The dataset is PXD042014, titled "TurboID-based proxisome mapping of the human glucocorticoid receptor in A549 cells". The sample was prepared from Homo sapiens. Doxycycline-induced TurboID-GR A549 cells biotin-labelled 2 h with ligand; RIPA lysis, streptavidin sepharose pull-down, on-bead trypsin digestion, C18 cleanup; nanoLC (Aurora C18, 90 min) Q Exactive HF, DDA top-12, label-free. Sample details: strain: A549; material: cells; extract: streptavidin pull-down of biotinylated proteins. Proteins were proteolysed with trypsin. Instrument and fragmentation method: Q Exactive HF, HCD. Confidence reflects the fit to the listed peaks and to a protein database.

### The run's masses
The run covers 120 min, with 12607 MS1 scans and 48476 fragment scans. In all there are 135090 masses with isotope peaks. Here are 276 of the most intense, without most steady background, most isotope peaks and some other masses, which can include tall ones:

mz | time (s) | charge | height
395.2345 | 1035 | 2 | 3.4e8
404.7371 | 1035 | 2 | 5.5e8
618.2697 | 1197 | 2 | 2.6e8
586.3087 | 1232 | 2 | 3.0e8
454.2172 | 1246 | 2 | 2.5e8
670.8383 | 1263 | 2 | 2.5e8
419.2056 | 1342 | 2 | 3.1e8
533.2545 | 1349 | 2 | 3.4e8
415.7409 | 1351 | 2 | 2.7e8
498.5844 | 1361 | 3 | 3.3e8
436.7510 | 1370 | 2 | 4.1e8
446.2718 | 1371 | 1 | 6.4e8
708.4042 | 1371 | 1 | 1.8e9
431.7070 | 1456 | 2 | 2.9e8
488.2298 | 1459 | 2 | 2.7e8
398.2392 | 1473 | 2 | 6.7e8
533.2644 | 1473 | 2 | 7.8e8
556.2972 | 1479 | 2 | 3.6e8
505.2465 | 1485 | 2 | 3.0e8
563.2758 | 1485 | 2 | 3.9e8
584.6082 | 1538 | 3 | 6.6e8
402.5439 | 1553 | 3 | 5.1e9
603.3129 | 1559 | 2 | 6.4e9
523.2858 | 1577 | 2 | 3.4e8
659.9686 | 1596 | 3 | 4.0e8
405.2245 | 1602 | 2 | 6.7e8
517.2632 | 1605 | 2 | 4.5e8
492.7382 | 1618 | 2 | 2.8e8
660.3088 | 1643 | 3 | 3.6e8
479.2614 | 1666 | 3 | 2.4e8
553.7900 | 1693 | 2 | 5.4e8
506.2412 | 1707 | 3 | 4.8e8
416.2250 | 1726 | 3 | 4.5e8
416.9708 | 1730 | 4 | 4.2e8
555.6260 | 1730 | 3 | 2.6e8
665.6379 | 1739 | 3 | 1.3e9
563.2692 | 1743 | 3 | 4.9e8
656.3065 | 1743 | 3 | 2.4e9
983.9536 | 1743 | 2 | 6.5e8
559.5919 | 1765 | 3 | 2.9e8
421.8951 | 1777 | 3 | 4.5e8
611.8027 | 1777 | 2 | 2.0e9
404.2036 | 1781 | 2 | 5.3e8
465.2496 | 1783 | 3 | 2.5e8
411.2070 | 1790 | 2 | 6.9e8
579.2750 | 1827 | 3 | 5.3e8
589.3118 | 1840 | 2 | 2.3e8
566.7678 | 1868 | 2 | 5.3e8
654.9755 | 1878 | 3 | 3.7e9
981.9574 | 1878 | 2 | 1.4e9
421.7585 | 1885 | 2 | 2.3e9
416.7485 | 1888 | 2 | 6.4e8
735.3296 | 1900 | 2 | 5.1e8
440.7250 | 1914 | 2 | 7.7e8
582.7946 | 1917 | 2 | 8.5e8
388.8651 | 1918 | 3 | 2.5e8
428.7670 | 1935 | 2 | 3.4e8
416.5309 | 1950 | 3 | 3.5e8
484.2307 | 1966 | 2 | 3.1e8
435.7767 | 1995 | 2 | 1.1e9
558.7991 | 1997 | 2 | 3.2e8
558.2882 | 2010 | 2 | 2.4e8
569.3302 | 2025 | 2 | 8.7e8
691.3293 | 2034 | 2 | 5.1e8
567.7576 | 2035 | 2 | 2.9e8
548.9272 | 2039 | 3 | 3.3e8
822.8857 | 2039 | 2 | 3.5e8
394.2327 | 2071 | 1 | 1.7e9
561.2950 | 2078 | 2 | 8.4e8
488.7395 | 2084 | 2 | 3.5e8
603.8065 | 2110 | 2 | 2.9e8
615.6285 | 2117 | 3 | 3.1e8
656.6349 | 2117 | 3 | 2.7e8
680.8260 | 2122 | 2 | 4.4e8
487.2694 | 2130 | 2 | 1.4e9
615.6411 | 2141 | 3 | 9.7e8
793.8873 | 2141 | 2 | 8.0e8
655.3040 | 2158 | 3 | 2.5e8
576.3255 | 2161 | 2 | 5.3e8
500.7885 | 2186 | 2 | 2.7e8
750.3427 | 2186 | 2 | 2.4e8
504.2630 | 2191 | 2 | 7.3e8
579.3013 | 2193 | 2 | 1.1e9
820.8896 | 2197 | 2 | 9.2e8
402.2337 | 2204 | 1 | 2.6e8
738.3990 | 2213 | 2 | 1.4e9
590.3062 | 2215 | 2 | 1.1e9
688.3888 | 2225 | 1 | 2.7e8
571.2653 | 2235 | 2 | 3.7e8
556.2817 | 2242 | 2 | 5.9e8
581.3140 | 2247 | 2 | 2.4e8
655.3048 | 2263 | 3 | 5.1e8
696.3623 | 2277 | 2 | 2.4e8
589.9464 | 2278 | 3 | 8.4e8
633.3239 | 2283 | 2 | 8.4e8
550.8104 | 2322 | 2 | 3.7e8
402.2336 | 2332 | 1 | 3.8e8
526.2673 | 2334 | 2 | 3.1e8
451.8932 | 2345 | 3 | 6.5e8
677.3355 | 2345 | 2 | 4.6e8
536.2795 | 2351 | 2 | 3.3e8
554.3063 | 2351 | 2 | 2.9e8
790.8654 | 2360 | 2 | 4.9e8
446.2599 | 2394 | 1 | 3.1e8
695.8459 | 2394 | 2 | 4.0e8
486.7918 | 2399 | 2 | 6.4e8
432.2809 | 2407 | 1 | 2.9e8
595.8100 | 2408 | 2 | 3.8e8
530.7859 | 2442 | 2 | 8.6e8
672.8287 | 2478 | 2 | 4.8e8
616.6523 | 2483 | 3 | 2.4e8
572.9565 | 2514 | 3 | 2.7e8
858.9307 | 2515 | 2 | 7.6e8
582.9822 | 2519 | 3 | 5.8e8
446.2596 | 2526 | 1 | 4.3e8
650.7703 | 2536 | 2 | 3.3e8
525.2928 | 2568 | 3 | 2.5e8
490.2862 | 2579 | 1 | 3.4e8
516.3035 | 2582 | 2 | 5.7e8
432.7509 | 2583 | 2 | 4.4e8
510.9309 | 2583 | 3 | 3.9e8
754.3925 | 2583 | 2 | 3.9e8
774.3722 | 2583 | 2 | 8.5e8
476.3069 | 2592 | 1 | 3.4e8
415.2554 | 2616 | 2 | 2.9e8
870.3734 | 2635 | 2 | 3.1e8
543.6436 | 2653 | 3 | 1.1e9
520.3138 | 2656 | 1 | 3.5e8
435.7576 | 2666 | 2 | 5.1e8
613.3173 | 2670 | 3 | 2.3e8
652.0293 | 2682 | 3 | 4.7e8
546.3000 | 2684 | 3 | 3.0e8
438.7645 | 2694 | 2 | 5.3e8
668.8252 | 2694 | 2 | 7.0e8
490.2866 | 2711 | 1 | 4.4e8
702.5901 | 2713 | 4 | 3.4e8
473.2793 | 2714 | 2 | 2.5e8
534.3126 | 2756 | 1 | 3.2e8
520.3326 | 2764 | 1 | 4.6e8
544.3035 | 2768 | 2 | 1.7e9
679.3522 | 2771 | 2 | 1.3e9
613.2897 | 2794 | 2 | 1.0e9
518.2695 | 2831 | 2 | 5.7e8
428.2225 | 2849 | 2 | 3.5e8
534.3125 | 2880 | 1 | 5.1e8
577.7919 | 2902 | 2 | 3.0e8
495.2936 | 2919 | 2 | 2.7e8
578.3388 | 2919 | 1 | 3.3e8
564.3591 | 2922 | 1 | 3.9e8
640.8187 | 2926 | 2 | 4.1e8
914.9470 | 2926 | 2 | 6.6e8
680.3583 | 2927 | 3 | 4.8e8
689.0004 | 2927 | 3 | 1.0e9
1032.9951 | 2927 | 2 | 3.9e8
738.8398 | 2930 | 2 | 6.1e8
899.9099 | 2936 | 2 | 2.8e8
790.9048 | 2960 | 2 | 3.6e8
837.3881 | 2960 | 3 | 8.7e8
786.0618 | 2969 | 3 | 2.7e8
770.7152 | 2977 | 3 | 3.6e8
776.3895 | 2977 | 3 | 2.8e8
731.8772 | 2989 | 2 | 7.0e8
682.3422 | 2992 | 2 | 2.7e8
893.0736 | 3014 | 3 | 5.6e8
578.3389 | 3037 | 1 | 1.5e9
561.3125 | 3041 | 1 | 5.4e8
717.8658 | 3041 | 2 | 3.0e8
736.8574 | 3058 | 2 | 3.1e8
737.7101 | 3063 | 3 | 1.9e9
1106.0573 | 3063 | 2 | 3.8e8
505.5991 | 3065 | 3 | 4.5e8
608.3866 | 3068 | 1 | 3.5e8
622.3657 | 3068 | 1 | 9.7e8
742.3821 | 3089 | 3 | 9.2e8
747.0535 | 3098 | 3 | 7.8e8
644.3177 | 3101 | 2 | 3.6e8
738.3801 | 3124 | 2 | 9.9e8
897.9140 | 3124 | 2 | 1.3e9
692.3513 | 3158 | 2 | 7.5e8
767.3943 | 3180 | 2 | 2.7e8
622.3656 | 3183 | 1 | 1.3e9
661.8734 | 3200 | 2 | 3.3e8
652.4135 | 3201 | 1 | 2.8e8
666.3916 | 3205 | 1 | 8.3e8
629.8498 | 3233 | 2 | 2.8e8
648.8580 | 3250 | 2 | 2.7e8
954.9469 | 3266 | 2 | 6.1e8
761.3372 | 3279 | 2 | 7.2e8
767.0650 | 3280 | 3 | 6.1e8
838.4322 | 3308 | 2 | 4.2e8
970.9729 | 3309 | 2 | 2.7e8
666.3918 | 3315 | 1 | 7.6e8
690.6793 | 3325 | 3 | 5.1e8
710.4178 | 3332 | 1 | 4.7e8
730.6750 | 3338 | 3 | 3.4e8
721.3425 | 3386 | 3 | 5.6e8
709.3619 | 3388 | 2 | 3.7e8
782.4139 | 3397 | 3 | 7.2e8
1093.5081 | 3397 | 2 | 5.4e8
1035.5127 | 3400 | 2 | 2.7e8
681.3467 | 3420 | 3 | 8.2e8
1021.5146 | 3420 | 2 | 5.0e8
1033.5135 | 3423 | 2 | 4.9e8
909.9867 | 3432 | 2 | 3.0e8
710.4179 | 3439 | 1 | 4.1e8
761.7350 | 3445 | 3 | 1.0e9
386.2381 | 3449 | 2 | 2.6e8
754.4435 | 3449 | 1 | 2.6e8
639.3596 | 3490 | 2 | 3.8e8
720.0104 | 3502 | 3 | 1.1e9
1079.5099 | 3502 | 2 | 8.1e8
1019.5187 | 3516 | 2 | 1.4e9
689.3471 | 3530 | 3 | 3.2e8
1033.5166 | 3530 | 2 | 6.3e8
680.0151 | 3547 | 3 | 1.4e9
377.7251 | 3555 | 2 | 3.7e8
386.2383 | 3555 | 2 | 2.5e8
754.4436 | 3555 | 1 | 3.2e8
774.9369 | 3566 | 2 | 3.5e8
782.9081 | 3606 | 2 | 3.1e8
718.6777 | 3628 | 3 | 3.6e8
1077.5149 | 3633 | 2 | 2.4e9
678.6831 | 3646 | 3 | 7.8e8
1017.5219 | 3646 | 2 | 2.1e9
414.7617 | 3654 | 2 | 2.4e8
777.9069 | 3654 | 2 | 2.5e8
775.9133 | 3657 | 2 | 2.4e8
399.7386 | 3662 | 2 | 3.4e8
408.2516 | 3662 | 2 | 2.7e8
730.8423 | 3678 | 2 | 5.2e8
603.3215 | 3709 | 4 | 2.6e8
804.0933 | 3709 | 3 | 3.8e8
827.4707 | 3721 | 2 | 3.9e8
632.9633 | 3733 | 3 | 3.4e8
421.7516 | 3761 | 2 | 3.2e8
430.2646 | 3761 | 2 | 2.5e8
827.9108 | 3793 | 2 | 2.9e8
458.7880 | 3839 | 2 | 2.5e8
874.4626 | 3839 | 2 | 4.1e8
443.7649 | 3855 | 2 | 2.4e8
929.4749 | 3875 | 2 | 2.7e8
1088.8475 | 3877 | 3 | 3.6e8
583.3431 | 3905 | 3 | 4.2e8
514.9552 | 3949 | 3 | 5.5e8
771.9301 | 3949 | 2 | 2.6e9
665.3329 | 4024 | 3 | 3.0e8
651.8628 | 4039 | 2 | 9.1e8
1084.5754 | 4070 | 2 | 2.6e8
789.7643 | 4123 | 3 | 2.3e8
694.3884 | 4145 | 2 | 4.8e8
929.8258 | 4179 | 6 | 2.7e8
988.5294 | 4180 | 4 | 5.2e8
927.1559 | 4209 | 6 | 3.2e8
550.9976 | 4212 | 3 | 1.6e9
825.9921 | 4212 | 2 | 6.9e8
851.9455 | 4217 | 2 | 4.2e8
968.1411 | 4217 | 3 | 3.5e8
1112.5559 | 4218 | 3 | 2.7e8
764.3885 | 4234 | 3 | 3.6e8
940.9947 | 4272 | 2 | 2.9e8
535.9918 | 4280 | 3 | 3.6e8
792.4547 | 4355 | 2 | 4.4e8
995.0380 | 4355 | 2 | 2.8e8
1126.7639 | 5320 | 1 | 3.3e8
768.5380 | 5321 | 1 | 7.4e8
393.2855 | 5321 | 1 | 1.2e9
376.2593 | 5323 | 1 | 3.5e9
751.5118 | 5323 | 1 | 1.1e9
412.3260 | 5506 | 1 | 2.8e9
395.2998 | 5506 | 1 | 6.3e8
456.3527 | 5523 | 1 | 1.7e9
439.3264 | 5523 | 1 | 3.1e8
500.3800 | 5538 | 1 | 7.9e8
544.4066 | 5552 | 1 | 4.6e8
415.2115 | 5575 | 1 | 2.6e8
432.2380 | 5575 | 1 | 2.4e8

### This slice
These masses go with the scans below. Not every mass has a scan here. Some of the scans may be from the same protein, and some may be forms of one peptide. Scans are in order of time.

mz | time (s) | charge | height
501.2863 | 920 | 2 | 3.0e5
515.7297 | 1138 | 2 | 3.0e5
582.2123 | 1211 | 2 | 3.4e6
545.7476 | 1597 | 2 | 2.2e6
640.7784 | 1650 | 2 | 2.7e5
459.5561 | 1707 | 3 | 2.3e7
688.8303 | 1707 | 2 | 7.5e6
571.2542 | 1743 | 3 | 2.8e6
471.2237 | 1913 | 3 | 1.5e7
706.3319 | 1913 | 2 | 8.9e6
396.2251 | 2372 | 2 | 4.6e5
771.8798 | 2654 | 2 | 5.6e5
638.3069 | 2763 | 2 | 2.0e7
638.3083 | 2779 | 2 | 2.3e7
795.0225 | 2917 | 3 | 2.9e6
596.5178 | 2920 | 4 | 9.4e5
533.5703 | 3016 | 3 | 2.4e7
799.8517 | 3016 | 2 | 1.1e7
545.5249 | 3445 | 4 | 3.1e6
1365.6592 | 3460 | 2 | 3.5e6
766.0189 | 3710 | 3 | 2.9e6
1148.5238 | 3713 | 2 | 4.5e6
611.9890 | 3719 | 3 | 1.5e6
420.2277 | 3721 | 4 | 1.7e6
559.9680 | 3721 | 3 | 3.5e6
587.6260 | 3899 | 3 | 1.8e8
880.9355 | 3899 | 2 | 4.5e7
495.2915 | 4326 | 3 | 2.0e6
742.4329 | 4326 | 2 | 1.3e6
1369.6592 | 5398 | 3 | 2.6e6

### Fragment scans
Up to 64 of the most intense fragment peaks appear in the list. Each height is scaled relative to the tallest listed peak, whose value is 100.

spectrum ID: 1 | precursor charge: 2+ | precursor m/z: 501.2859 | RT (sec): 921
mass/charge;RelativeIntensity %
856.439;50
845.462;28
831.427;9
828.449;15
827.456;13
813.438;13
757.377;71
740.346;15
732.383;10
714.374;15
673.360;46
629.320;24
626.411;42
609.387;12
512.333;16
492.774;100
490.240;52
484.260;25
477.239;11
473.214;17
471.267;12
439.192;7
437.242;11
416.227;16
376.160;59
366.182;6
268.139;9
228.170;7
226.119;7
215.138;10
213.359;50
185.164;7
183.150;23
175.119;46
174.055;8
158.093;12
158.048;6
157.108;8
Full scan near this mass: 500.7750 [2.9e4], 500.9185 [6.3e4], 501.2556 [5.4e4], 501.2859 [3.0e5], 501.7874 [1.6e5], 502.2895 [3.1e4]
Sequence: KVQRPW[Dioxidation]R
Confidence in the match: probable
Not ruled out: none close
From: Propionyl-CoA carboxylase beta chain, mitochondrial (PCCB, P05166)
Fragment ions: precursor-NH3++ (492.77) | y5-NH3 (757.38) | y2-NH3 (376.16) | y3 (490.24) | y6-NH3 (856.44) | y1 (175.12) | y4-NH3 (629.32) | y3-NH3 (473.21) | b4 (512.33) | b6 (827.46) | y1-NH3 (158.09) | b5 (609.39) | y6++ (437.24) | y1-H2O (157.11) | b2 (228.17)

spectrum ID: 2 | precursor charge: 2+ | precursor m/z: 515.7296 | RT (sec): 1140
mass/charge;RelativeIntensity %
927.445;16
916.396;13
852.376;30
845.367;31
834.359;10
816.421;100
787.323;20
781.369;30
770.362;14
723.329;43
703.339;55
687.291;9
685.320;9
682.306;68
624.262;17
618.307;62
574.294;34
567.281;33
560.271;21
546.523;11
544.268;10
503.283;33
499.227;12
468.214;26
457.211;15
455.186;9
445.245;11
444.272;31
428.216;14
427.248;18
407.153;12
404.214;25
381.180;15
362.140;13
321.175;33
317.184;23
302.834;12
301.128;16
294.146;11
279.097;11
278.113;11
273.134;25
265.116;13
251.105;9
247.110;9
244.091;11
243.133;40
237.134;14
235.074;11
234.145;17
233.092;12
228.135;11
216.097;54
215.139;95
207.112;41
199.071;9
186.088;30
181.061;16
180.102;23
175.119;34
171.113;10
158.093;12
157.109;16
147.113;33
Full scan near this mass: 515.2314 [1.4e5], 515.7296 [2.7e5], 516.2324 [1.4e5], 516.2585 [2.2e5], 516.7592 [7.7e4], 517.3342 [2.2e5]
Sequence: GGAYDVM[Oxidation]SSK
Confidence in the match: secure
Not ruled out: none close
From: Propionyl-CoA carboxylase beta chain, mitochondrial (PCCB, P05166)
Fragment ions: y6 (682.31) | y6-CH4SO (618.31) | y3 (321.18) | y1 (147.11) | y5 (567.28) | y5-CH4SO (503.28) | y7 (845.37) | y7-CH4SO (781.37) | b3 (186.09) | y4 (468.21) | y4-CH4SO (404.21) | y2 (234.15) | y8 (916.40) | a3 (158.09)

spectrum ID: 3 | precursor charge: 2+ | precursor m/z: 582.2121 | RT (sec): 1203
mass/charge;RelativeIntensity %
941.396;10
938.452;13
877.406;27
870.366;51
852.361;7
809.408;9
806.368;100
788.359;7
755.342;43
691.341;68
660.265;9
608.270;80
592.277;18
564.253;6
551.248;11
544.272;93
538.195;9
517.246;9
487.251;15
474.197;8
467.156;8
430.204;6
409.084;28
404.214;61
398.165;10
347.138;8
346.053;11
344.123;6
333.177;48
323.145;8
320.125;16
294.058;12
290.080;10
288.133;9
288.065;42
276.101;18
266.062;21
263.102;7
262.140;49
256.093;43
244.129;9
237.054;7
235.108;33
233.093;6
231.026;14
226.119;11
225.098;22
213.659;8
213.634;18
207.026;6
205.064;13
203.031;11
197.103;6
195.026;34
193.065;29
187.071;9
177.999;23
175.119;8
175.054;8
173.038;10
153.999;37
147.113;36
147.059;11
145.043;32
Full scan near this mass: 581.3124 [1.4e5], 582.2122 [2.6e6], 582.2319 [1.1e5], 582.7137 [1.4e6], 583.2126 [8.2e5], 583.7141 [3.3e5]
Sequence: C[Cysteinyl]ADFGM[Oxidation]AADK
Confidence in the match: probable
Not ruled out: none close
From: Propionyl-CoA carboxylase beta chain, mitochondrial (PCCB, P05166)
Fragment ions: y8-CH4SO (806.37) | y6-CH4SO (544.27) | y6 (608.27) | y7-CH4SO (691.34) | y4 (404.21) | y8 (870.37) | y2 (262.14) | y3 (333.18) | y7 (755.34) | y1 (147.11) | a1 (195.03) | b3 (409.08) | y9-CH4SO (877.41) | a2 (266.06) | internal GM[Oxidation]A (276.10) | internal DFG (320.13) | y5-CH4SO (487.25) | b2 (294.06) | y5 (551.25) | y9 (941.40) | y2-H2O (244.13) | internal DFGM[Oxidation] (467.16) | internal GM[Oxidation]AA (347.14) | y8-H2O (852.36)

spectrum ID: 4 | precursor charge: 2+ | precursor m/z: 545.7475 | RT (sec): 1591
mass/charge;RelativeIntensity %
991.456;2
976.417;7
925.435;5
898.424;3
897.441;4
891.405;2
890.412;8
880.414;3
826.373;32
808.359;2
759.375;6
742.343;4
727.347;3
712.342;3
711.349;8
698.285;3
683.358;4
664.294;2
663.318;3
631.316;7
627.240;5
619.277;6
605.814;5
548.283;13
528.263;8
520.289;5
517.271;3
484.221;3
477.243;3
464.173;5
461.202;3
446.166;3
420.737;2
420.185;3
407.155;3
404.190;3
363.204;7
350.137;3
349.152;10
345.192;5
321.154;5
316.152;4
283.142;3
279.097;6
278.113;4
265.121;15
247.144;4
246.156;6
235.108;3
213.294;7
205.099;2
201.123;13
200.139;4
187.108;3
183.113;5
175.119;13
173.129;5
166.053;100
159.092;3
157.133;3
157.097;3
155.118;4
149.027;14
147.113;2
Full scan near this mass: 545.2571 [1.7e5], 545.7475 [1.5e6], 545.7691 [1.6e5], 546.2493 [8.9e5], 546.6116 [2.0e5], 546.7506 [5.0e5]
Sequence: KAYGGAYDVM[Oxidation]
Confidence in the match: secure
Not ruled out: none close
From: Propionyl-CoA carboxylase beta chain, mitochondrial (PCCB, P05166)
Fragment ions: y1 (166.05) | b8 (826.37) | y2 (265.12) | b6 (548.28) | y2-CH4SO (201.12) | internal AYGG (349.15) | b7 (711.35) | b3 (363.20) | internal YD (279.10) | b2-NH3 (183.11) | b3-H2O (345.19) | b9 (925.44) | a6 (520.29) | b2 (200.14) | a9 (897.44) | y3-CH4SO (316.15) | internal YGG (278.11) | b5 (477.24) | internal AYD (350.14) | internal AY (235.11) | internal GAYD (407.16) | b8-H2O (808.36) | y7-CH4SO (664.29)

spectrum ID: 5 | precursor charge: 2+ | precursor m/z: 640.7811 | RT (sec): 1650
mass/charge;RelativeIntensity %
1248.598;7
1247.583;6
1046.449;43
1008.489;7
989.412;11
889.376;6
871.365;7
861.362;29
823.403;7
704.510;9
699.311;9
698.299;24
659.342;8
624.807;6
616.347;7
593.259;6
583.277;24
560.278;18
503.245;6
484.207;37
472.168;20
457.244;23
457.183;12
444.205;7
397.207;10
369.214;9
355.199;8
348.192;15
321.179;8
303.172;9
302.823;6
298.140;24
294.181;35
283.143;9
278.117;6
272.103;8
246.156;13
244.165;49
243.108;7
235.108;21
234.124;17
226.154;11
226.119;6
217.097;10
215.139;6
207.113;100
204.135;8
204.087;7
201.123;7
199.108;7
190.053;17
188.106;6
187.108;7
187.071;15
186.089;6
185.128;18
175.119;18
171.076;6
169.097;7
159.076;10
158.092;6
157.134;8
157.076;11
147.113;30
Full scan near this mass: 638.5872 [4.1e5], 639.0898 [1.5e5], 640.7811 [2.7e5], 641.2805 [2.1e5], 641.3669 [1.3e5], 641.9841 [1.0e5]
Sequence: AYGGAYDVM[Dioxidation]SSK
Confidence in the match: probable
Not ruled out: none close
From: Propionyl-CoA carboxylase beta chain, mitochondrial (PCCB, P05166)
Fragment ions: a2 (207.11) | y10 (1046.45) | y4 (484.21) | y1 (147.11) | y7 (861.36) | y5 (583.28) | y6 (698.30) | b2 (235.11) | y9 (989.41) | b2-H2O (217.10) | y3-H2O (303.17) | y3 (321.18) | internal GGA (186.09)

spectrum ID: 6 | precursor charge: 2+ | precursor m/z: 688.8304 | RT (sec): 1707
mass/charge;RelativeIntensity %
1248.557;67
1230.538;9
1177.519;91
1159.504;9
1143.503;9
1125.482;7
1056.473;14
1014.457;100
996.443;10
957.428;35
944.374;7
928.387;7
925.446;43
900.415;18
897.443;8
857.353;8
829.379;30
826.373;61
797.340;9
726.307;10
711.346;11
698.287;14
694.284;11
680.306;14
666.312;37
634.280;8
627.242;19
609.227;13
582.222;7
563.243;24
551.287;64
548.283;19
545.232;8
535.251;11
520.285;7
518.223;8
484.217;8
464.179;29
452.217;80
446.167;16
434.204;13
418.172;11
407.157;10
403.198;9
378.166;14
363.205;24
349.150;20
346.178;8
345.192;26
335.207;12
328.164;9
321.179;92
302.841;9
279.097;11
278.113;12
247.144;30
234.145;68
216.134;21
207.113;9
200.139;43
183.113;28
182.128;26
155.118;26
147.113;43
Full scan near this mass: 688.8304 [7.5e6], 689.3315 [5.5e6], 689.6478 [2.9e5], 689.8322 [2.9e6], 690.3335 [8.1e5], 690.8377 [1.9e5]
Compared with scan 4, the neutral mass is about 286.17 Da heavier. Recurring here: scan 4's b2, b3, b6, b7, b8 and b9. Shifted by that mass: scan 4's y1 to 452.22 (y4 here), y2 to 551.29 (y5 here).
Sequence: KAYGGAYDVMSSK
Confidence in the match: secure
Not ruled out: none close
From: Propionyl-CoA carboxylase beta chain, mitochondrial (PCCB, P05166)
Fragment ions: y10 (1014.46) | y3 (321.18) | y11 (1177.52) | y4 (452.22) | y2 (234.15) | y12 (1248.56) | y5 (551.29) | b8 (826.37) | b2 (200.14) | y1 (147.11) | b9 (925.45) | y6 (666.31) | y9 (957.43) | y7 (829.38) | b2-NH3 (183.11) | b2-H2O (182.13) | b3-H2O (345.19) | b3 (363.21) | y2-H2O (216.13) | internal AYGG (349.15) | b6 (548.28) | y8 (900.42) | internal YDV (378.17) | b10 (1056.47) | y4-H2O (434.20) | internal YGG (278.11) | a3 (335.21) | internal YD (279.10) | b7 (711.35) | internal GAYD (407.16) | y10-H2O (996.44) | y11-H2O (1159.50) | b4-NH3 (403.20) | b12 (1230.54) | a9 (897.44) | b3-NH3 (346.18) | a6 (520.29)

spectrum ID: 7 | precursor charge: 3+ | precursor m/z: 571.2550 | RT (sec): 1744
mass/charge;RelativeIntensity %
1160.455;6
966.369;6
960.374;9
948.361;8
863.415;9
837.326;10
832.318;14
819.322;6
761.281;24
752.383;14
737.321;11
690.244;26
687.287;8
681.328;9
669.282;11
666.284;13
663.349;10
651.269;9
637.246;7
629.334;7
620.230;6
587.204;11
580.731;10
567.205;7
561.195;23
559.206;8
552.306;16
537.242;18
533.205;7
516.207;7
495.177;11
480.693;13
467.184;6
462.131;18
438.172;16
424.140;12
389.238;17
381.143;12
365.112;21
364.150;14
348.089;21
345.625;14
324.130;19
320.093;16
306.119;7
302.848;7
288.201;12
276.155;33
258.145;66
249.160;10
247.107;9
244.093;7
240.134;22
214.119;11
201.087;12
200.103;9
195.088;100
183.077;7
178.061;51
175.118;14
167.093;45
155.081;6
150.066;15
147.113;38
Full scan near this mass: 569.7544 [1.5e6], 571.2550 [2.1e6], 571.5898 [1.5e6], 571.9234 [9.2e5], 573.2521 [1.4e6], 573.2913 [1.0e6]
Sequence: GHENVEAAQAEYIEK and an aluminium ion in place of three protons (+23.958 Da), position not fixed by the fragments
Confidence in the match: probable
Not ruled out: none close
From: Propionyl-CoA carboxylase beta chain, mitochondrial (PCCB, P05166)
Fragment ions: b2 (195.09) | y2-H2O (258.15) | a2 (167.09) | y1 (147.11) | y2 (276.16) | b6 (690.24) | b7 (761.28) | b5 (561.20) | b3 (348.09) | b4 (462.13) | y3 (389.24) | a3 (320.09) | y4 (552.31) | y6 (752.38) | b8 (832.32) | b6++ (345.63) | internal AEY (364.15) | b9++ (480.69) | internal EA (201.09) | b7++ (381.14) | internal NV (214.12) | b11++ (580.73) | b9 (960.37) | internal AQ (200.10) | y7-NH3 (863.42) | internal EA-H2O (183.08) | a5 (533.21) | b10++ (516.21) | b11 (1160.46)

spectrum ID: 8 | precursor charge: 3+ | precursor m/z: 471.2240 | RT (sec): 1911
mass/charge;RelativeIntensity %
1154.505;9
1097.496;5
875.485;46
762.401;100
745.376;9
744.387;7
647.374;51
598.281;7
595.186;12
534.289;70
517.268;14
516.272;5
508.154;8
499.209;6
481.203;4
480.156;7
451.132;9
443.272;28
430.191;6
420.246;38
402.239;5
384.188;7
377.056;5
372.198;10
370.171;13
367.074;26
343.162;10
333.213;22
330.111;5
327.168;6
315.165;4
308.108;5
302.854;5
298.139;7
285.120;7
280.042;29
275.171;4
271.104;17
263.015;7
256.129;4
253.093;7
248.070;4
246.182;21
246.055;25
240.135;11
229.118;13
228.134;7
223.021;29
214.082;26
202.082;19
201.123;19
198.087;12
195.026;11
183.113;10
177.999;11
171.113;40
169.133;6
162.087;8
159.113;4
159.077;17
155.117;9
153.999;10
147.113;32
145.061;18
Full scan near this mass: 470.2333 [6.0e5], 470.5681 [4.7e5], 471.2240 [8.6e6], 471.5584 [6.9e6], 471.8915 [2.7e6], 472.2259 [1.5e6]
Sequence: VASGC[Cysteinyl]LDINSSVK
Confidence in the match: probable
Not ruled out: none close
From: Propionyl-CoA carboxylase beta chain, mitochondrial (PCCB, P05166)
Fragment ions: y7 (762.40) | y5 (534.29) | y6 (647.37) | y8 (875.49) | b2 (171.11) | y4 (420.25) | y1 (147.11) | internal GC[Cysteinyl] (280.04) | internal SGC[Cysteinyl] (367.07) | y3 (333.21) | y2 (246.18) | internal NS (202.08) | internal LD-CO (201.12) | internal SG (145.06) | internal AS (159.08) | internal LD (229.12) | b3-H2O (240.14) | internal DIN (343.16) | internal C[Cysteinyl]LD (451.13) | y7-NH3 (745.38) | internal GC[Cysteinyl]LD (508.15) | internal IN (228.13) | internal SGC[Cysteinyl]L (480.16) | y7-H2O (744.39) | internal DINS (430.19) | y9 (1097.50) | y4-H2O (402.24) | b4 (315.17)

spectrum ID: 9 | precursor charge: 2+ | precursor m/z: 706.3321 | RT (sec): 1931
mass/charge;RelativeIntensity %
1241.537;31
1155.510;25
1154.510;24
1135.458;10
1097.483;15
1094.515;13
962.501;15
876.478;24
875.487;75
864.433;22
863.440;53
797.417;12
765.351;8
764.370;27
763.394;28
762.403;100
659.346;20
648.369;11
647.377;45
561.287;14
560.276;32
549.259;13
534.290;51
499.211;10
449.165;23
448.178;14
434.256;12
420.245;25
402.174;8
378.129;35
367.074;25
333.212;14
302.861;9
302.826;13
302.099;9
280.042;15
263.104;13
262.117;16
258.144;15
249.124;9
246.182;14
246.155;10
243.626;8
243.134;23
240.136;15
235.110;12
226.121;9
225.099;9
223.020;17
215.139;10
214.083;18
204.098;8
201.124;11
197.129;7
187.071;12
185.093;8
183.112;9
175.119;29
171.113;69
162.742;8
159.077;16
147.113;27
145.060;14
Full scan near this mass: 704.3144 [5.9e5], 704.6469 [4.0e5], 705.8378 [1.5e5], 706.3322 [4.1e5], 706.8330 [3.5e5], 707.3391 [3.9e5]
The same neutral mass as scan 8, at another charge and at about the same time. The peaks in common include scan 8's y2, y3, y4, y5, y6, y7, y8 and y9.
Sequence: VASGC[Cysteinyl]LDINSSVK
Confidence in the match: probable
Not ruled out: none close
From: Propionyl-CoA carboxylase beta chain, mitochondrial (PCCB, P05166)
Fragment ions: y7 (762.40) | y8 (875.49) | b2 (171.11) | y5 (534.29) | y6 (647.38) | y11 (1241.54) | y1 (147.11) | y4 (420.25) | internal SGC[Cysteinyl] (367.07) | y10 M+1 (1155.51) | y10 (1154.51) | internal AS (159.08) | b3 (258.14) | internal GC[Cysteinyl] (280.04) | y9 (1097.48) | b3-H2O (240.14) | y3 (333.21) | internal SG (145.06) | y2 (246.18) | y9++ (549.26)

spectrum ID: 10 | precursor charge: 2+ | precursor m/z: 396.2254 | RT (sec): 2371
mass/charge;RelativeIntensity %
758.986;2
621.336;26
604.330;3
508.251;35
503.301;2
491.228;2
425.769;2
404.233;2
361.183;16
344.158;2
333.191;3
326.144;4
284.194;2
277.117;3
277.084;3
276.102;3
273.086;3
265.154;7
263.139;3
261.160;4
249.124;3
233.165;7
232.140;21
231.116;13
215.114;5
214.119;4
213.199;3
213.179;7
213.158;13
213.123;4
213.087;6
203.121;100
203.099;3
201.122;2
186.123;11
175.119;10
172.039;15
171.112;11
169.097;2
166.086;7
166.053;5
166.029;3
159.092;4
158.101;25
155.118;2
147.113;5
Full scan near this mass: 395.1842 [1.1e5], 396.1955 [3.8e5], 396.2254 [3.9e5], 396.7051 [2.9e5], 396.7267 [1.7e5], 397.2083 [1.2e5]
Sequence: GLLFEGR
Confidence in the match: secure
Not ruled out: none close
From: Hexokinase-1 (HK1, P19367)
Fragment ions: y4 (508.25) | y5 (621.34) | y2 (232.14) | y3 (361.18) | b2 (171.11) | y1 (175.12) | y2-NH3 (215.11) | b3 (284.19) | y4-NH3 (491.23) | y3-NH3 (344.16)

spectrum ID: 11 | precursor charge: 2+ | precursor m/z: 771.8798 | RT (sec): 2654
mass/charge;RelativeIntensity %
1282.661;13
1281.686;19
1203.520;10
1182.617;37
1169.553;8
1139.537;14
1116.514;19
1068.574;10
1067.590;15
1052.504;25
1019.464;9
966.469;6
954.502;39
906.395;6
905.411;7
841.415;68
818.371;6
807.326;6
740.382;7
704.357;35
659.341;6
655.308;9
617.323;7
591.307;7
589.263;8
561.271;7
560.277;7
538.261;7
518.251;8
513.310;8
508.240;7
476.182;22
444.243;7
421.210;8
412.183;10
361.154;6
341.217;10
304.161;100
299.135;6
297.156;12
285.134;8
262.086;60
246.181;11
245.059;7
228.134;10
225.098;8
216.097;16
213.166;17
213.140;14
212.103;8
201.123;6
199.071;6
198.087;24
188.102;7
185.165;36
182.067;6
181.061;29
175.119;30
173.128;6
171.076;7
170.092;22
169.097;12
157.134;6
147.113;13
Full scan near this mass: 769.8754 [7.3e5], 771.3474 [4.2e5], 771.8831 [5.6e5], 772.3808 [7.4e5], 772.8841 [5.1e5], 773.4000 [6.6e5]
Sequence: NM[Oxidation]VDIIHSVVDER
Confidence in the match: secure
Not ruled out: none close
From: Propionyl-CoA carboxylase beta chain, mitochondrial (PCCB, P05166)
Fragment ions: y2 (304.16) | y7 (841.42) | b2 (262.09) | y8 (954.50) | y10 (1182.62) | y6 (704.36) | y1 (175.12) | b2-CH4SO (198.09) | b4 (476.18) | y11 (1281.69) | y9 (1067.59) | b3-CH4SO (297.16) | b4-CH4SO (412.18) | b5 (589.26) | y7++ (421.21) | y4 (518.25) | internal HS (225.10) | y5 (617.32) | b2-NH3 (245.06) | a5 (561.27) | b3 (361.15)

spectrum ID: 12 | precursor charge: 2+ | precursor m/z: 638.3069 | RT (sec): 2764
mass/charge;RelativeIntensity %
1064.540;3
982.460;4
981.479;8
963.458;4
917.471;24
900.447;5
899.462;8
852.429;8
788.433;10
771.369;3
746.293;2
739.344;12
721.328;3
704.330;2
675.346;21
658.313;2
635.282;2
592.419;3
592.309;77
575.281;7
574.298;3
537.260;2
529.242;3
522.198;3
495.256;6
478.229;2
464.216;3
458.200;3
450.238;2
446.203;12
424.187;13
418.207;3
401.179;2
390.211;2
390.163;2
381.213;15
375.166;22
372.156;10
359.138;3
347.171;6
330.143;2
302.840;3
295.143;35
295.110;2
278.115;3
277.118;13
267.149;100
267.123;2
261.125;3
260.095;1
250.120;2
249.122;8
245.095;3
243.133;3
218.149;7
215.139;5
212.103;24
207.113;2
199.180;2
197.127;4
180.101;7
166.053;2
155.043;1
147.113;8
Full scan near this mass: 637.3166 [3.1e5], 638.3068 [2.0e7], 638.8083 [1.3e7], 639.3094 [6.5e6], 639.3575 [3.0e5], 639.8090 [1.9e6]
Sequence: FFEIM[Oxidation]PNYAK
Confidence in the match: secure
Not ruled out: none close
From: Propionyl-CoA carboxylase beta chain, mitochondrial (PCCB, P05166)
Fragment ions: a2 (267.15) | y5 (592.31) | b2 (295.14) | internal PN (212.10) | y8-CH4SO (917.47) | internal PNY (375.17) | y6-CH4SO (675.35) | y3 (381.21) | b3 (424.19) | internal FE (277.12) | y6 (739.34) | internal PNYA (446.20) | y7-CH4SO (788.43) | y8 (981.48) | y1 (147.11) | y7 (852.43) | internal FE-CO (249.12) | y2 (218.15) | y5-NH3 (575.28) | y4 (495.26) | internal EI-CO (215.14) | y8-H2O (963.46) | y9-CH4SO (1064.54) | internal EI (243.13) | internal M[Oxidation]PNY (522.20) | internal NY (278.12) | internal M[Oxidation]P (245.10) | y7-NH3++ (418.21) | internal IM[Oxidation] (261.13) | internal M[Oxidation]PN (359.14) | internal NY-CO (250.12) | y4-NH3 (478.23)

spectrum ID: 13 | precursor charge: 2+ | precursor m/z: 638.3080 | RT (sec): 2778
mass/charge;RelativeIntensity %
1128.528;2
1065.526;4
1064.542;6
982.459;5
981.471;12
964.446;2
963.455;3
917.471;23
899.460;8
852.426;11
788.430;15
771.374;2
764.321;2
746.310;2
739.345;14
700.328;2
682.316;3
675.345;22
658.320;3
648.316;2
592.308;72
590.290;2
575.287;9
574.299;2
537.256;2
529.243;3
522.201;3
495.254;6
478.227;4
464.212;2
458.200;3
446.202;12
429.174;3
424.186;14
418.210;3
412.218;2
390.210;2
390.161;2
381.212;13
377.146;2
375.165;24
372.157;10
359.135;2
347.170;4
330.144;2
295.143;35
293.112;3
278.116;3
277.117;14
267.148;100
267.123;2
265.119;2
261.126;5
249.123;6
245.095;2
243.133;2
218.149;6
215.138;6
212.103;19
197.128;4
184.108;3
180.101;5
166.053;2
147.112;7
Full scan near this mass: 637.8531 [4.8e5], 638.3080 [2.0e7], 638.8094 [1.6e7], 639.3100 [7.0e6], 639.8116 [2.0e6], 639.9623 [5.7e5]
Same precursor as scan 12 and at about the same time. Shared peaks include scan 12's y1, y2, y3, y4, y5, y6, y7 and y8.
Sequence: FFEIM[Oxidation]PNYAK
Confidence in the match: secure
Not ruled out: none close
From: Propionyl-CoA carboxylase beta chain, mitochondrial (PCCB, P05166)
Fragment ions: a2 (267.15) | y5 (592.31) | b2 (295.14) | internal PNY (375.17) | y8-CH4SO (917.47) | y6-CH4SO (675.35) | internal PN (212.10) | y7-CH4SO (788.43) | y6 (739.35) | b3 (424.19) | internal FE (277.12) | y3 (381.21) | y8 (981.47) | internal PNYA (446.20) | y7 (852.43) | y1 (147.11) | internal FE-CO (249.12) | y4 (495.25) | internal EI-CO (215.14) | y2 (218.15) | y9-CH4SO (1064.54) | internal IM[Oxidation] (261.13) | y4-NH3 (478.23) | y8-H2O (963.46) | internal M[Oxidation]PNY (522.20) | internal PN-CO (184.11) | internal M[Oxidation]P (245.10) | internal M[Oxidation]PN (359.14) | y9 (1128.53) | internal EI (243.13) | y8-NH3 (964.45)

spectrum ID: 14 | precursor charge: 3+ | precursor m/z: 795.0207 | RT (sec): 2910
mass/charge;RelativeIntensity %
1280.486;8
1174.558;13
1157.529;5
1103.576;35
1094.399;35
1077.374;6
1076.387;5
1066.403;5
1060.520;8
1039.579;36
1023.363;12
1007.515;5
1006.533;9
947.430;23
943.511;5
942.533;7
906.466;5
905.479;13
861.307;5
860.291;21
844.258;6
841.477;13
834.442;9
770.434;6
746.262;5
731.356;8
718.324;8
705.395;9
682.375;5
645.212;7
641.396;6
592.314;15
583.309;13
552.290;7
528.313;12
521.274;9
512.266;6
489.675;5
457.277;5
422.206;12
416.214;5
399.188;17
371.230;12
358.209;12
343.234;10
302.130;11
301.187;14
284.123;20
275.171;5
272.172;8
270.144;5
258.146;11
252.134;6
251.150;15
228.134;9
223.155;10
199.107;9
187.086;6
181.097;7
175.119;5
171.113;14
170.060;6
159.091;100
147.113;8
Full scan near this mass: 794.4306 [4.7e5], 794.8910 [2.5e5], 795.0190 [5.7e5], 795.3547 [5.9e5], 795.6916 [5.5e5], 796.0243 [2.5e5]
Sequence: HLC[Cysteinyl]GDTNYAWPTAEIAVM[Oxidation]GAK
Confidence in the match: probable
Not ruled out: none close
From: Propionyl-CoA carboxylase beta chain, mitochondrial (PCCB, P05166)
Fragment ions: Imm-W (159.09) | y11-CH4SO (1039.58) | y11 (1103.58) | b9 (1094.40) | y18-NH3++ (947.43) | b7 (860.29) | internal PTAE (399.19) | y6 (592.31) | b2 (251.15) | internal AV (171.11) | y9 (905.48) | internal PTAEIA (583.31) | y9-CH4SO (841.48) | b8 (1023.36) | y4 (422.21) | y6-CH4SO (528.31) | y4-CH4SO (358.21) | y3-NH3 (258.15) | a2 (223.16) | y8 (834.44) | y10 (1006.53) | y7 (705.40) | y5 (521.27) | internal PT (199.11) | b10 (1280.49) | y1 (147.11) | internal PT-H2O (181.10) | b5 (645.21) | y11++ (552.29) | b9-NH3 (1077.37) | internal PTA-H2O (252.13) | y7-CH4SO (641.40) | y3 (275.17) | b9-H2O (1076.39) | y5-CH4SO (457.28) | internal PTA (270.14) | b6 (746.26) | a9 (1066.40)

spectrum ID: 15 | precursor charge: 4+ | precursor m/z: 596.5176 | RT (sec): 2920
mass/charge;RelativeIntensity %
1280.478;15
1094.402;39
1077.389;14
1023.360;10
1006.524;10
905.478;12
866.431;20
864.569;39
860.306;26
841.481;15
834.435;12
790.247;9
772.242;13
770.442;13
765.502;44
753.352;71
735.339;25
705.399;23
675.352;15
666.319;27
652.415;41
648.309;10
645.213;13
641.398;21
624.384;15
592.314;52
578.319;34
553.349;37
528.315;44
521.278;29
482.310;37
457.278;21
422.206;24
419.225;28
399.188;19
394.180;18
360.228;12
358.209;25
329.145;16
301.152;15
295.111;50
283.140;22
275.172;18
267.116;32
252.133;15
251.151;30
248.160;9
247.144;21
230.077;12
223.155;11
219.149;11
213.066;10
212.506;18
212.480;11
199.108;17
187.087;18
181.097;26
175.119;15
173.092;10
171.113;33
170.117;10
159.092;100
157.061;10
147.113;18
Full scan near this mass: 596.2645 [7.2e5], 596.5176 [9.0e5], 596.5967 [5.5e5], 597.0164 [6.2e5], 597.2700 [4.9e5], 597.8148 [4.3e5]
Same neutral mass as scan 14, in a different charge state and at about the same time. Recurring here: scan 14's y3, y4, y5, y6, y7, y8, y9 and y10.
Sequence: HLC[Cysteinyl]GDTNYAWPTAEIAVM[Oxidation]GAK
Confidence in the match: probable
Not ruled out: none close
From: Propionyl-CoA carboxylase beta chain, mitochondrial (PCCB, P05166)
Fragment ions: Imm-W (159.09) | y6 (592.31) | y6-CH4SO (528.32) | b9 (1094.40) | b2 (251.15) | y5 (521.28) | b7 (860.31) | y4-CH4SO (358.21) | y4 (422.21) | y7 (705.40) | y5-CH4SO (457.28) | y7-CH4SO (641.40) | internal PTAE (399.19) | y3 (275.17) | y1 (147.11) | y9-CH4SO (841.48) | b10 (1280.48) | b9-NH3 (1077.39) | b5 (645.21) | y8-CH4SO (770.44) | y9 (905.48) | y8 (834.44) | a2 (223.16) | y10 (1006.52) | b8 (1023.36)

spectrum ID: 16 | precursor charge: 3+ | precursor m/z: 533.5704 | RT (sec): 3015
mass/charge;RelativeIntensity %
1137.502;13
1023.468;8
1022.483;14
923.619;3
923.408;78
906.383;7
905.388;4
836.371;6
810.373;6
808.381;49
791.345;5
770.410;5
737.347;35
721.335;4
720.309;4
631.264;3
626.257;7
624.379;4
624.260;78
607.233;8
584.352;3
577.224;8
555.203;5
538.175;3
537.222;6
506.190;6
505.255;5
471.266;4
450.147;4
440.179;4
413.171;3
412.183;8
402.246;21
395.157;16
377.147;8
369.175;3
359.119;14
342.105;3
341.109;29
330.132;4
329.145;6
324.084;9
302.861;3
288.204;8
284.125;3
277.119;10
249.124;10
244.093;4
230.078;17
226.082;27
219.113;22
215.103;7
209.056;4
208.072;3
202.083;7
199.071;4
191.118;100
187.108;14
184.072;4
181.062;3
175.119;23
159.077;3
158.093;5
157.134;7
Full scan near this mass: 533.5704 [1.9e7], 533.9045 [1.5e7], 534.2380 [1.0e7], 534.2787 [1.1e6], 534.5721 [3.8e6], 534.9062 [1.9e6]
Sequence: AFENDVDALC[Cysteinyl]NLR
Confidence in the match: probable
Not ruled out: none close
From: Propionyl-CoA carboxylase beta chain, mitochondrial (PCCB, P05166)
Fragment ions: a2 (191.12) | y7 (923.41) | y4 (624.26) | y6 (808.38) | y5 (737.35) | internal END-H2O (341.11) | internal EN-H2O (226.08) | y1 (175.12) | b2 (219.11) | y3 (402.25) | internal ND (230.08) | y8 (1022.48) | internal DV-CO (187.11) | internal END (359.12) | y9 (1137.50) | internal FE-CO (249.12) | internal FE (277.12) | y2 (288.20) | b5 (577.22) | y4-NH3 (607.23) | internal DV (215.10) | y7-NH3 (906.38) | internal ND-CO (202.08) | internal NDV (329.15) | internal FEND (506.19) | y1-NH3 (158.09) | internal LC[Cysteinyl]N (450.15) | internal DVD (330.13) | internal EN (244.09) | y5++ (369.18)

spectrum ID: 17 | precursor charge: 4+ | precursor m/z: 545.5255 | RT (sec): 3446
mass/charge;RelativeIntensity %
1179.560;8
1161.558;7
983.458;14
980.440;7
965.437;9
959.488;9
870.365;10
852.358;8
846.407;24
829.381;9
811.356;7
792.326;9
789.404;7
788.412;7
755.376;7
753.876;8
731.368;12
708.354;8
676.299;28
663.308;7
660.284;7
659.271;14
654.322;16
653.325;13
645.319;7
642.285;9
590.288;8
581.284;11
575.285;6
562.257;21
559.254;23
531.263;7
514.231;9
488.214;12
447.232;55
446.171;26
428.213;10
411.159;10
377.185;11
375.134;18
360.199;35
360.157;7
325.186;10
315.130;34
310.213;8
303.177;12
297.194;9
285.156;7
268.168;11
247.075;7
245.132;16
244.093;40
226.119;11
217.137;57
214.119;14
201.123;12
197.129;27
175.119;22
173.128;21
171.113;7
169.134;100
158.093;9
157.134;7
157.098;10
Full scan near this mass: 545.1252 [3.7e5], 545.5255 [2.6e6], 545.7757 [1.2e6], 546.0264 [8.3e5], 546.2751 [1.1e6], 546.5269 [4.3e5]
Sequence: no confident match

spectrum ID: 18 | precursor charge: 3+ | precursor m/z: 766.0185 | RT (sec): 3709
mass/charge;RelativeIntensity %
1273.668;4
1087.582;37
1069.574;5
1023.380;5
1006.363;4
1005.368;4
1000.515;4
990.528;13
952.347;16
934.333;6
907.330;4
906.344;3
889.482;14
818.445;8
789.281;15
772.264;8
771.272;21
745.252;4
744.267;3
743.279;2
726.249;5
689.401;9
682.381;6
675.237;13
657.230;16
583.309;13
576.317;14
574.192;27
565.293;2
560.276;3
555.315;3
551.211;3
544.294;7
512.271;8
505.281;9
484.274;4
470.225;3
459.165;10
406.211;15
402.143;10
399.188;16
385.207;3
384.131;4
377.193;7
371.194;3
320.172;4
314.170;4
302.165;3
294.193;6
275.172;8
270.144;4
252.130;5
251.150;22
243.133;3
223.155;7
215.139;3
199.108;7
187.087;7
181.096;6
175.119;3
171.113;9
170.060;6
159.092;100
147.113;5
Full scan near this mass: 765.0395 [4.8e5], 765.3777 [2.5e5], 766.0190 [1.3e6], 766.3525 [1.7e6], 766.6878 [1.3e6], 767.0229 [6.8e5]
Compared with scan 14, this peptide measures about 87.01 Da lighter. Recurring here: that scan's b2, y1 and y3.
Sequence: HLC[Trioxidation]GDTNYAWPTAEIAVMGAK
Confidence in the match: probable
Not ruled out: none close
From: Propionyl-CoA carboxylase beta chain, mitochondrial (PCCB, P05166)
Fragment ions: Imm-W (159.09) | y11 (1087.58) | b5 (574.19) | b2 (251.15) | b7-H2O (771.27) | b8 (952.35) | b6-H2O (657.23) | internal PTAE (399.19) | b7 (789.28) | y4 (406.21) | y9 (889.48) | y6 (576.32) | y10 (990.53) | internal PTAEIA (583.31) | b6 (675.24) | b3 (402.14) | b4 (459.17) | internal AV (171.11) | y7 (689.40) | y5 (505.28) | y3 (275.17) | y8 (818.45) | internal PTAEI (512.27) | internal PT (199.11) | y11++ (544.29) | a2 (223.16) | b8-H2O (934.33) | internal PT-H2O (181.10) | b9 (1023.38) | y11-H2O (1069.57) | y1 (147.11) | internal AEI (314.17) | b3-H2O (384.13) | internal PTA (270.14) | b9-NH3 (1006.36) | y12 (1273.67) | b9-H2O (1005.37) | internal EI-CO (215.14) | internal EI (243.13) | internal AEIA (385.21)

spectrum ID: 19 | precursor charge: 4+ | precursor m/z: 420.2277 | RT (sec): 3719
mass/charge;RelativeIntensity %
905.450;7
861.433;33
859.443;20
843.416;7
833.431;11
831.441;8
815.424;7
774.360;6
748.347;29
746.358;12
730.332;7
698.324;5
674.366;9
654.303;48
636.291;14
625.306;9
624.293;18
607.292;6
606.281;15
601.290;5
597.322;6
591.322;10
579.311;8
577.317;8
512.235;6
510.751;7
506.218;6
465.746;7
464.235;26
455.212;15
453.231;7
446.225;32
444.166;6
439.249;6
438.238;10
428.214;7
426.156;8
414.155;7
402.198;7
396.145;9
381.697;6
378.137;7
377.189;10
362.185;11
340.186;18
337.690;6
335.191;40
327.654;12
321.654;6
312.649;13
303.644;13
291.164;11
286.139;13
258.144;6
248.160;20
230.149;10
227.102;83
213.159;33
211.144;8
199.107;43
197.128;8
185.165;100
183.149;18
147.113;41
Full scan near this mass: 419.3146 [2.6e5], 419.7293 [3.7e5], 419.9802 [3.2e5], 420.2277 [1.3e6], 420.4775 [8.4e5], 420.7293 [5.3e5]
Sequence: LVPELDTIVPLESTK with an aluminium ion in place of three protons (+23.958 Da) (unlocalised)
Confidence in the match: probable
Not ruled out: none close
From: Propionyl-CoA carboxylase beta chain, mitochondrial (PCCB, P05166)
Fragment ions: a2 (185.17) | y1 (147.11) | y3 (335.19) | b2 (213.16) | y4-H2O (446.23) | y4 (464.24) | y2 (248.16) | internal PEL (340.19) | y2-H2O (230.15) | y6 (674.37) | y5 (577.32) | b8 (905.45) | y6++ (337.69) | b4 (439.25) | b7-H2O (774.36)

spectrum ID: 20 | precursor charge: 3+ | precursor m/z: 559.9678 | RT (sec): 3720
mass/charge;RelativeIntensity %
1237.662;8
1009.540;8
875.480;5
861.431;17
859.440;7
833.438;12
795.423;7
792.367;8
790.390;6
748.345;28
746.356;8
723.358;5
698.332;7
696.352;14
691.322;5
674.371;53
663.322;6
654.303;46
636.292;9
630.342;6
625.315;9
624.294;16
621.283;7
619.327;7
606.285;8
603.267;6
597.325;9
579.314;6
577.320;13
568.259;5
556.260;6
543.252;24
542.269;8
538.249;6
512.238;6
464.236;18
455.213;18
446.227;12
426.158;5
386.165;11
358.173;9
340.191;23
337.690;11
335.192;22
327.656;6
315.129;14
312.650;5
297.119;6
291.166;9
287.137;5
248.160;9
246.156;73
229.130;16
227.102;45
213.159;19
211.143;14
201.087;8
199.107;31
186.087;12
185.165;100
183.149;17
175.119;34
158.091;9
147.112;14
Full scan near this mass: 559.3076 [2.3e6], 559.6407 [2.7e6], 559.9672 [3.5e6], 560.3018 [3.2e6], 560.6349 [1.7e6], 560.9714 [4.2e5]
The same neutral mass as scan 19, in a different charge state and at about the same time. A modification may sit on another residue here, which would move the fragments between the two sites. Shared peaks include scan 19's b2, y1, y2, y3, y4, y5, y6 and y6++.
Sequence: LVPELDTIVPLESTK plus an aluminium ion in place of three protons (+23.958 Da), site not determined
Confidence in the match: probable
Not ruled out: none close
From: Propionyl-CoA carboxylase beta chain, mitochondrial (PCCB, P05166)
Fragment ions: a2 (185.17) | y6 (674.37) | y3 (335.19) | b2 (213.16) | y4 (464.24) | y1 (147.11) | y5 (577.32) | y4-H2O (446.23) | y6++ (337.69) | y2 (248.16) | b7 (792.37) | b6 (691.32)

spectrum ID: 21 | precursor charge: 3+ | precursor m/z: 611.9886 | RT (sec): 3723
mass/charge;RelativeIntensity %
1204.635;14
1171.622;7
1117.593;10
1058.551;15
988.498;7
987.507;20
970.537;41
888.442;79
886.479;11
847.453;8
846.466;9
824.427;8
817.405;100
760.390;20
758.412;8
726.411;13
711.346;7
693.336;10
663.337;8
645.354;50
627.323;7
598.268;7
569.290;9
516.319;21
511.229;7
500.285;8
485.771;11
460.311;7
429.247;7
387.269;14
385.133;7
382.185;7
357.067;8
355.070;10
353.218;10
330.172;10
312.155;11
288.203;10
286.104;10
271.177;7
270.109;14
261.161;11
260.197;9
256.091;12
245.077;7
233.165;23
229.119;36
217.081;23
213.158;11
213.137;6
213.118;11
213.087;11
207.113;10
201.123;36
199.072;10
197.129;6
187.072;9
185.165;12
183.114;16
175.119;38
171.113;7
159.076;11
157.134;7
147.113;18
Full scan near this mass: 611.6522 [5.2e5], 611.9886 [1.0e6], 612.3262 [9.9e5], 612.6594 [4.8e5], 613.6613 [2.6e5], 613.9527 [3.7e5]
Sequence: FLSESVLAVAGDEEVIR
Confidence in the match: probable
Not ruled out: none close
From: p21-activated protein kinase-interacting protein 1 (PAK1IP1, Q9NWT1)
Fragment ions: y7 (817.41) | y8 (888.44) | y5 (645.35) | y1 (175.12) | internal EV (229.12) | internal LS (201.12) | a2 (233.17) | internal SE (217.08) | y4 (516.32) | y9 (987.51) | y6 (760.39) | internal LS-H2O (183.11) | y10 (1058.55) | y3 (387.27) | internal VL-CO (185.17) | internal VL (213.16) | b2 (261.16) | y2 (288.20) | internal SE-H2O (199.07) | b6 (663.34) | b7-H2O (758.41) | b8 (847.45) | internal AV (171.11) | y11 (1171.62) | y2-NH3 (271.18) | internal DE (245.08)

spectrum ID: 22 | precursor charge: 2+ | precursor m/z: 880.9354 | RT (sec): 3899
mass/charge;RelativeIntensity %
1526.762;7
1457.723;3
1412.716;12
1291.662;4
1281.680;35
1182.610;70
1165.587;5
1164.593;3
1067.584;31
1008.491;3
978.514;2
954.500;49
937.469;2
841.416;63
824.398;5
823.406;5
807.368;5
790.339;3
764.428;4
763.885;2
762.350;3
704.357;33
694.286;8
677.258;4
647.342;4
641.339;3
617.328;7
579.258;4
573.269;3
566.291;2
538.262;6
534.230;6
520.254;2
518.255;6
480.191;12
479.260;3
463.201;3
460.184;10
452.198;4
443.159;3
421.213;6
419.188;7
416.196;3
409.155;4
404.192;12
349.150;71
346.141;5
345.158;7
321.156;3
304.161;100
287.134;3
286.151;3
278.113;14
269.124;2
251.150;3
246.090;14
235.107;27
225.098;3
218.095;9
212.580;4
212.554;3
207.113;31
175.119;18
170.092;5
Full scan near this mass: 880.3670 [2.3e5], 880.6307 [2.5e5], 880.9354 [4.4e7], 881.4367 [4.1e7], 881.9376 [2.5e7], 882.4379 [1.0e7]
Relative to scan 11, the neutral mass is about 218.11 Da heavier. The peaks in common include scan 11's y5, y6, y7, y7++, y8, y9, y10 and y11. Shifted by that mass: that scan's b2 to 480.19 (b4 here), b3 to 579.26 (b5 here), b4 to 694.29 (b6 here), b5 to 807.37 (b7 here).
Sequence: AYNMVDIIHSVVDER
Confidence in the match: secure
Not ruled out: none close
From: Propionyl-CoA carboxylase beta chain, mitochondrial (PCCB, P05166)
Fragment ions: y2 (304.16) | b3 (349.15) | y10 (1182.61) | y7 (841.42) | y8 (954.50) | y11 (1281.68) | y6 (704.36) | y9 (1067.58) | a2 (207.11) | b2 (235.11) | y1 (175.12) | internal NM (246.09) | internal YN (278.11) | y12 (1412.72) | b4 (480.19) | internal NMVD (460.18) | internal NM-CO (218.10) | b6 (694.29) | y13 (1526.76) | y3 (419.19) | internal NMV (345.16) | y5 (617.33) | y4 (518.26) | y7++ (421.21) | y10-NH3 (1165.59) | internal MVD (346.14) | b7 (807.37) | y7-H2O (823.41) | internal YNM (409.16) | a4 (452.20) | b5 (579.26) | b6-NH3 (677.26) | y2-NH3 (287.13) | a3 (321.16) | b7-NH3 (790.34) | y11++ (641.34) | internal IH (251.15) | internal HS (225.10) | y10-H2O (1164.59) | y2-H2O (286.15) | internal DIIH (479.26) | y13++ (763.89) | y8-NH3 (937.47) | b9-H2O++ (520.25)

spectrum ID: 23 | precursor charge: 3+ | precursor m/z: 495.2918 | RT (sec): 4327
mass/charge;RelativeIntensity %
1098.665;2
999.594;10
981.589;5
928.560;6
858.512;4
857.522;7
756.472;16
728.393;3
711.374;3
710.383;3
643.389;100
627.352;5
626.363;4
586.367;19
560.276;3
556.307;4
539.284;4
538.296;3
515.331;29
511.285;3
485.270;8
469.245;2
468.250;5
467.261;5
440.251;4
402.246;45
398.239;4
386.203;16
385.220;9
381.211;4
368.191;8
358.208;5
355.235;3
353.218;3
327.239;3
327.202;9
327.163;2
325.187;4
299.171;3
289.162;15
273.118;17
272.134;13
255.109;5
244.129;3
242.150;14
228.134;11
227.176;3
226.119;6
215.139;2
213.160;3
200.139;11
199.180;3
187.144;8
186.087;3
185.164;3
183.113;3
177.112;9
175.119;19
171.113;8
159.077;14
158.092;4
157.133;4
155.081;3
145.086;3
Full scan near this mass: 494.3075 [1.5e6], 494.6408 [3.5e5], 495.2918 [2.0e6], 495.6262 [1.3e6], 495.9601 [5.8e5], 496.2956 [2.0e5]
Sequence: SANLVAATLGAILNR
Confidence in the match: secure
Not ruled out: none close
From: Hexokinase-1 (HK1, P19367)
Fragment ions: y6 (643.39) | y3 (402.25) | y4 (515.33) | y5 (586.37) | y1 (175.12) | b3 (273.12) | y7 (756.47) | b4 (386.20) | y2 (289.16) | internal VAA (242.15) | b2 (159.08) | y2-NH3 (272.13) | internal NL (228.13) | internal NL-CO (200.14) | y10 (999.59) | y3-NH3 (385.22) | internal NLV (327.20) | b5 (485.27) | internal VA (171.11) | b4-H2O (368.19) | internal TL-CO (187.14) | y8 (857.52) | internal AAT-H2O (226.12) | y9 (928.56) | b3-H2O (255.11) | y10-H2O (981.59) | a4 (358.21) | b5-H2O (467.26) | b7 (627.35) | b5-NH3 (468.25) | y6-NH3 (626.36) | b6-NH3 (539.28) | b6 (556.31) | internal ANLV (398.24) | y1-NH3 (158.09) | y2++ (145.09) | internal LVAA (355.24) | b8 (728.39) | internal IL-CO (199.18) | b8-NH3 (711.37) | b6-H2O (538.30) | internal ANL (299.17) | internal AN (186.09) | b8-H2O (710.38) | internal LV (213.16) | internal AAT (244.13) | internal IL (227.18) | internal LV-CO (185.16) | y11 (1098.67) | internal TL (215.14)

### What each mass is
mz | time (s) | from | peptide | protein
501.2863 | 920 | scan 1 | KVQRPW[Dioxidation]R | PCCB
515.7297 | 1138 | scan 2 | GGAYDVM[Oxidation]SSK | PCCB
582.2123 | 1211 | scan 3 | C[Cysteinyl]ADFGM[Oxidation]AADK | PCCB
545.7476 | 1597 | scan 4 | KAYGGAYDVM[Oxidation] | PCCB
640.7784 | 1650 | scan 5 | AYGGAYDVM[Dioxidation]SSK | PCCB
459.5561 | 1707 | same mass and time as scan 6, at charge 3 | KAYGGAYDVMSSK | PCCB
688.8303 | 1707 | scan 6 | KAYGGAYDVMSSK | PCCB
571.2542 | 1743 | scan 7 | GHENVEAAQAEYIEK with an aluminium ion in place of three protons (+23.958 Da); the site is not settled | PCCB
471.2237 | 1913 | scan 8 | VASGC[Cysteinyl]LDINSSVK | PCCB
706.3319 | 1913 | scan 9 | VASGC[Cysteinyl]LDINSSVK | PCCB
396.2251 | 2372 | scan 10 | GLLFEGR | HK1
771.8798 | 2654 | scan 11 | NM[Oxidation]VDIIHSVVDER | PCCB
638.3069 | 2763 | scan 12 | FFEIM[Oxidation]PNYAK | PCCB
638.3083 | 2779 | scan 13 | FFEIM[Oxidation]PNYAK | PCCB
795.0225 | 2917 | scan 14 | HLC[Cysteinyl]GDTNYAWPTAEIAVM[Oxidation]GAK | PCCB
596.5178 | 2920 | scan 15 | HLC[Cysteinyl]GDTNYAWPTAEIAVM[Oxidation]GAK | PCCB
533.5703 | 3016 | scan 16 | AFENDVDALC[Cysteinyl]NLR | PCCB
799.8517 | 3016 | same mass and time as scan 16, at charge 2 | AFENDVDALC[Cysteinyl]NLR | PCCB
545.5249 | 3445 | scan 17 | unknown | -
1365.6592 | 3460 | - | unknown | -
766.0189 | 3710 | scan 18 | HLC[Trioxidation]GDTNYAWPTAEIAVMGAK | PCCB
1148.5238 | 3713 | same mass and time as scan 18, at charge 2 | HLC[Trioxidation]GDTNYAWPTAEIAVMGAK | PCCB
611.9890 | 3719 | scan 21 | FLSESVLAVAGDEEVIR | PAK1IP1
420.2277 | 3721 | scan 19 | LVPELDTIVPLESTK with an aluminium ion in place of three protons (+23.958 Da); the site is not settled | PCCB
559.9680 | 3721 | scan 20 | LVPELDTIVPLESTK and an aluminium ion in place of three protons (+23.958 Da), position not fixed by the fragments | PCCB
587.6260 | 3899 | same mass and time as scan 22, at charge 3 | AYNMVDIIHSVVDER | PCCB
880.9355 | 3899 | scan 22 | AYNMVDIIHSVVDER | PCCB
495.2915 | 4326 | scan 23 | SANLVAATLGAILNR | HK1
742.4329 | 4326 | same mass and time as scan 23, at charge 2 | SANLVAATLGAILNR | HK1
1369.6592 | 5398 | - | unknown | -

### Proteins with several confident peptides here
- Scans 1, 2, 3, 4, 5, 6, 7, 8, 9, 11, 12, 13, 14, 15, 16, 18, 19, 20 and 22: 14 peptides of Propionyl-CoA carboxylase beta chain, mitochondrial (PCCB, P05166). These scans cover residues 90-99, 260-272, 298-327, 329-338, 361-373, 433-466, 475-489 and 526-532 of its 539 residues.
- Scans 10 and 23: 2 peptides of Hexokinase-1 (HK1, P19367). These scans cover residues 317-323 and 382-396 of its 917 residues.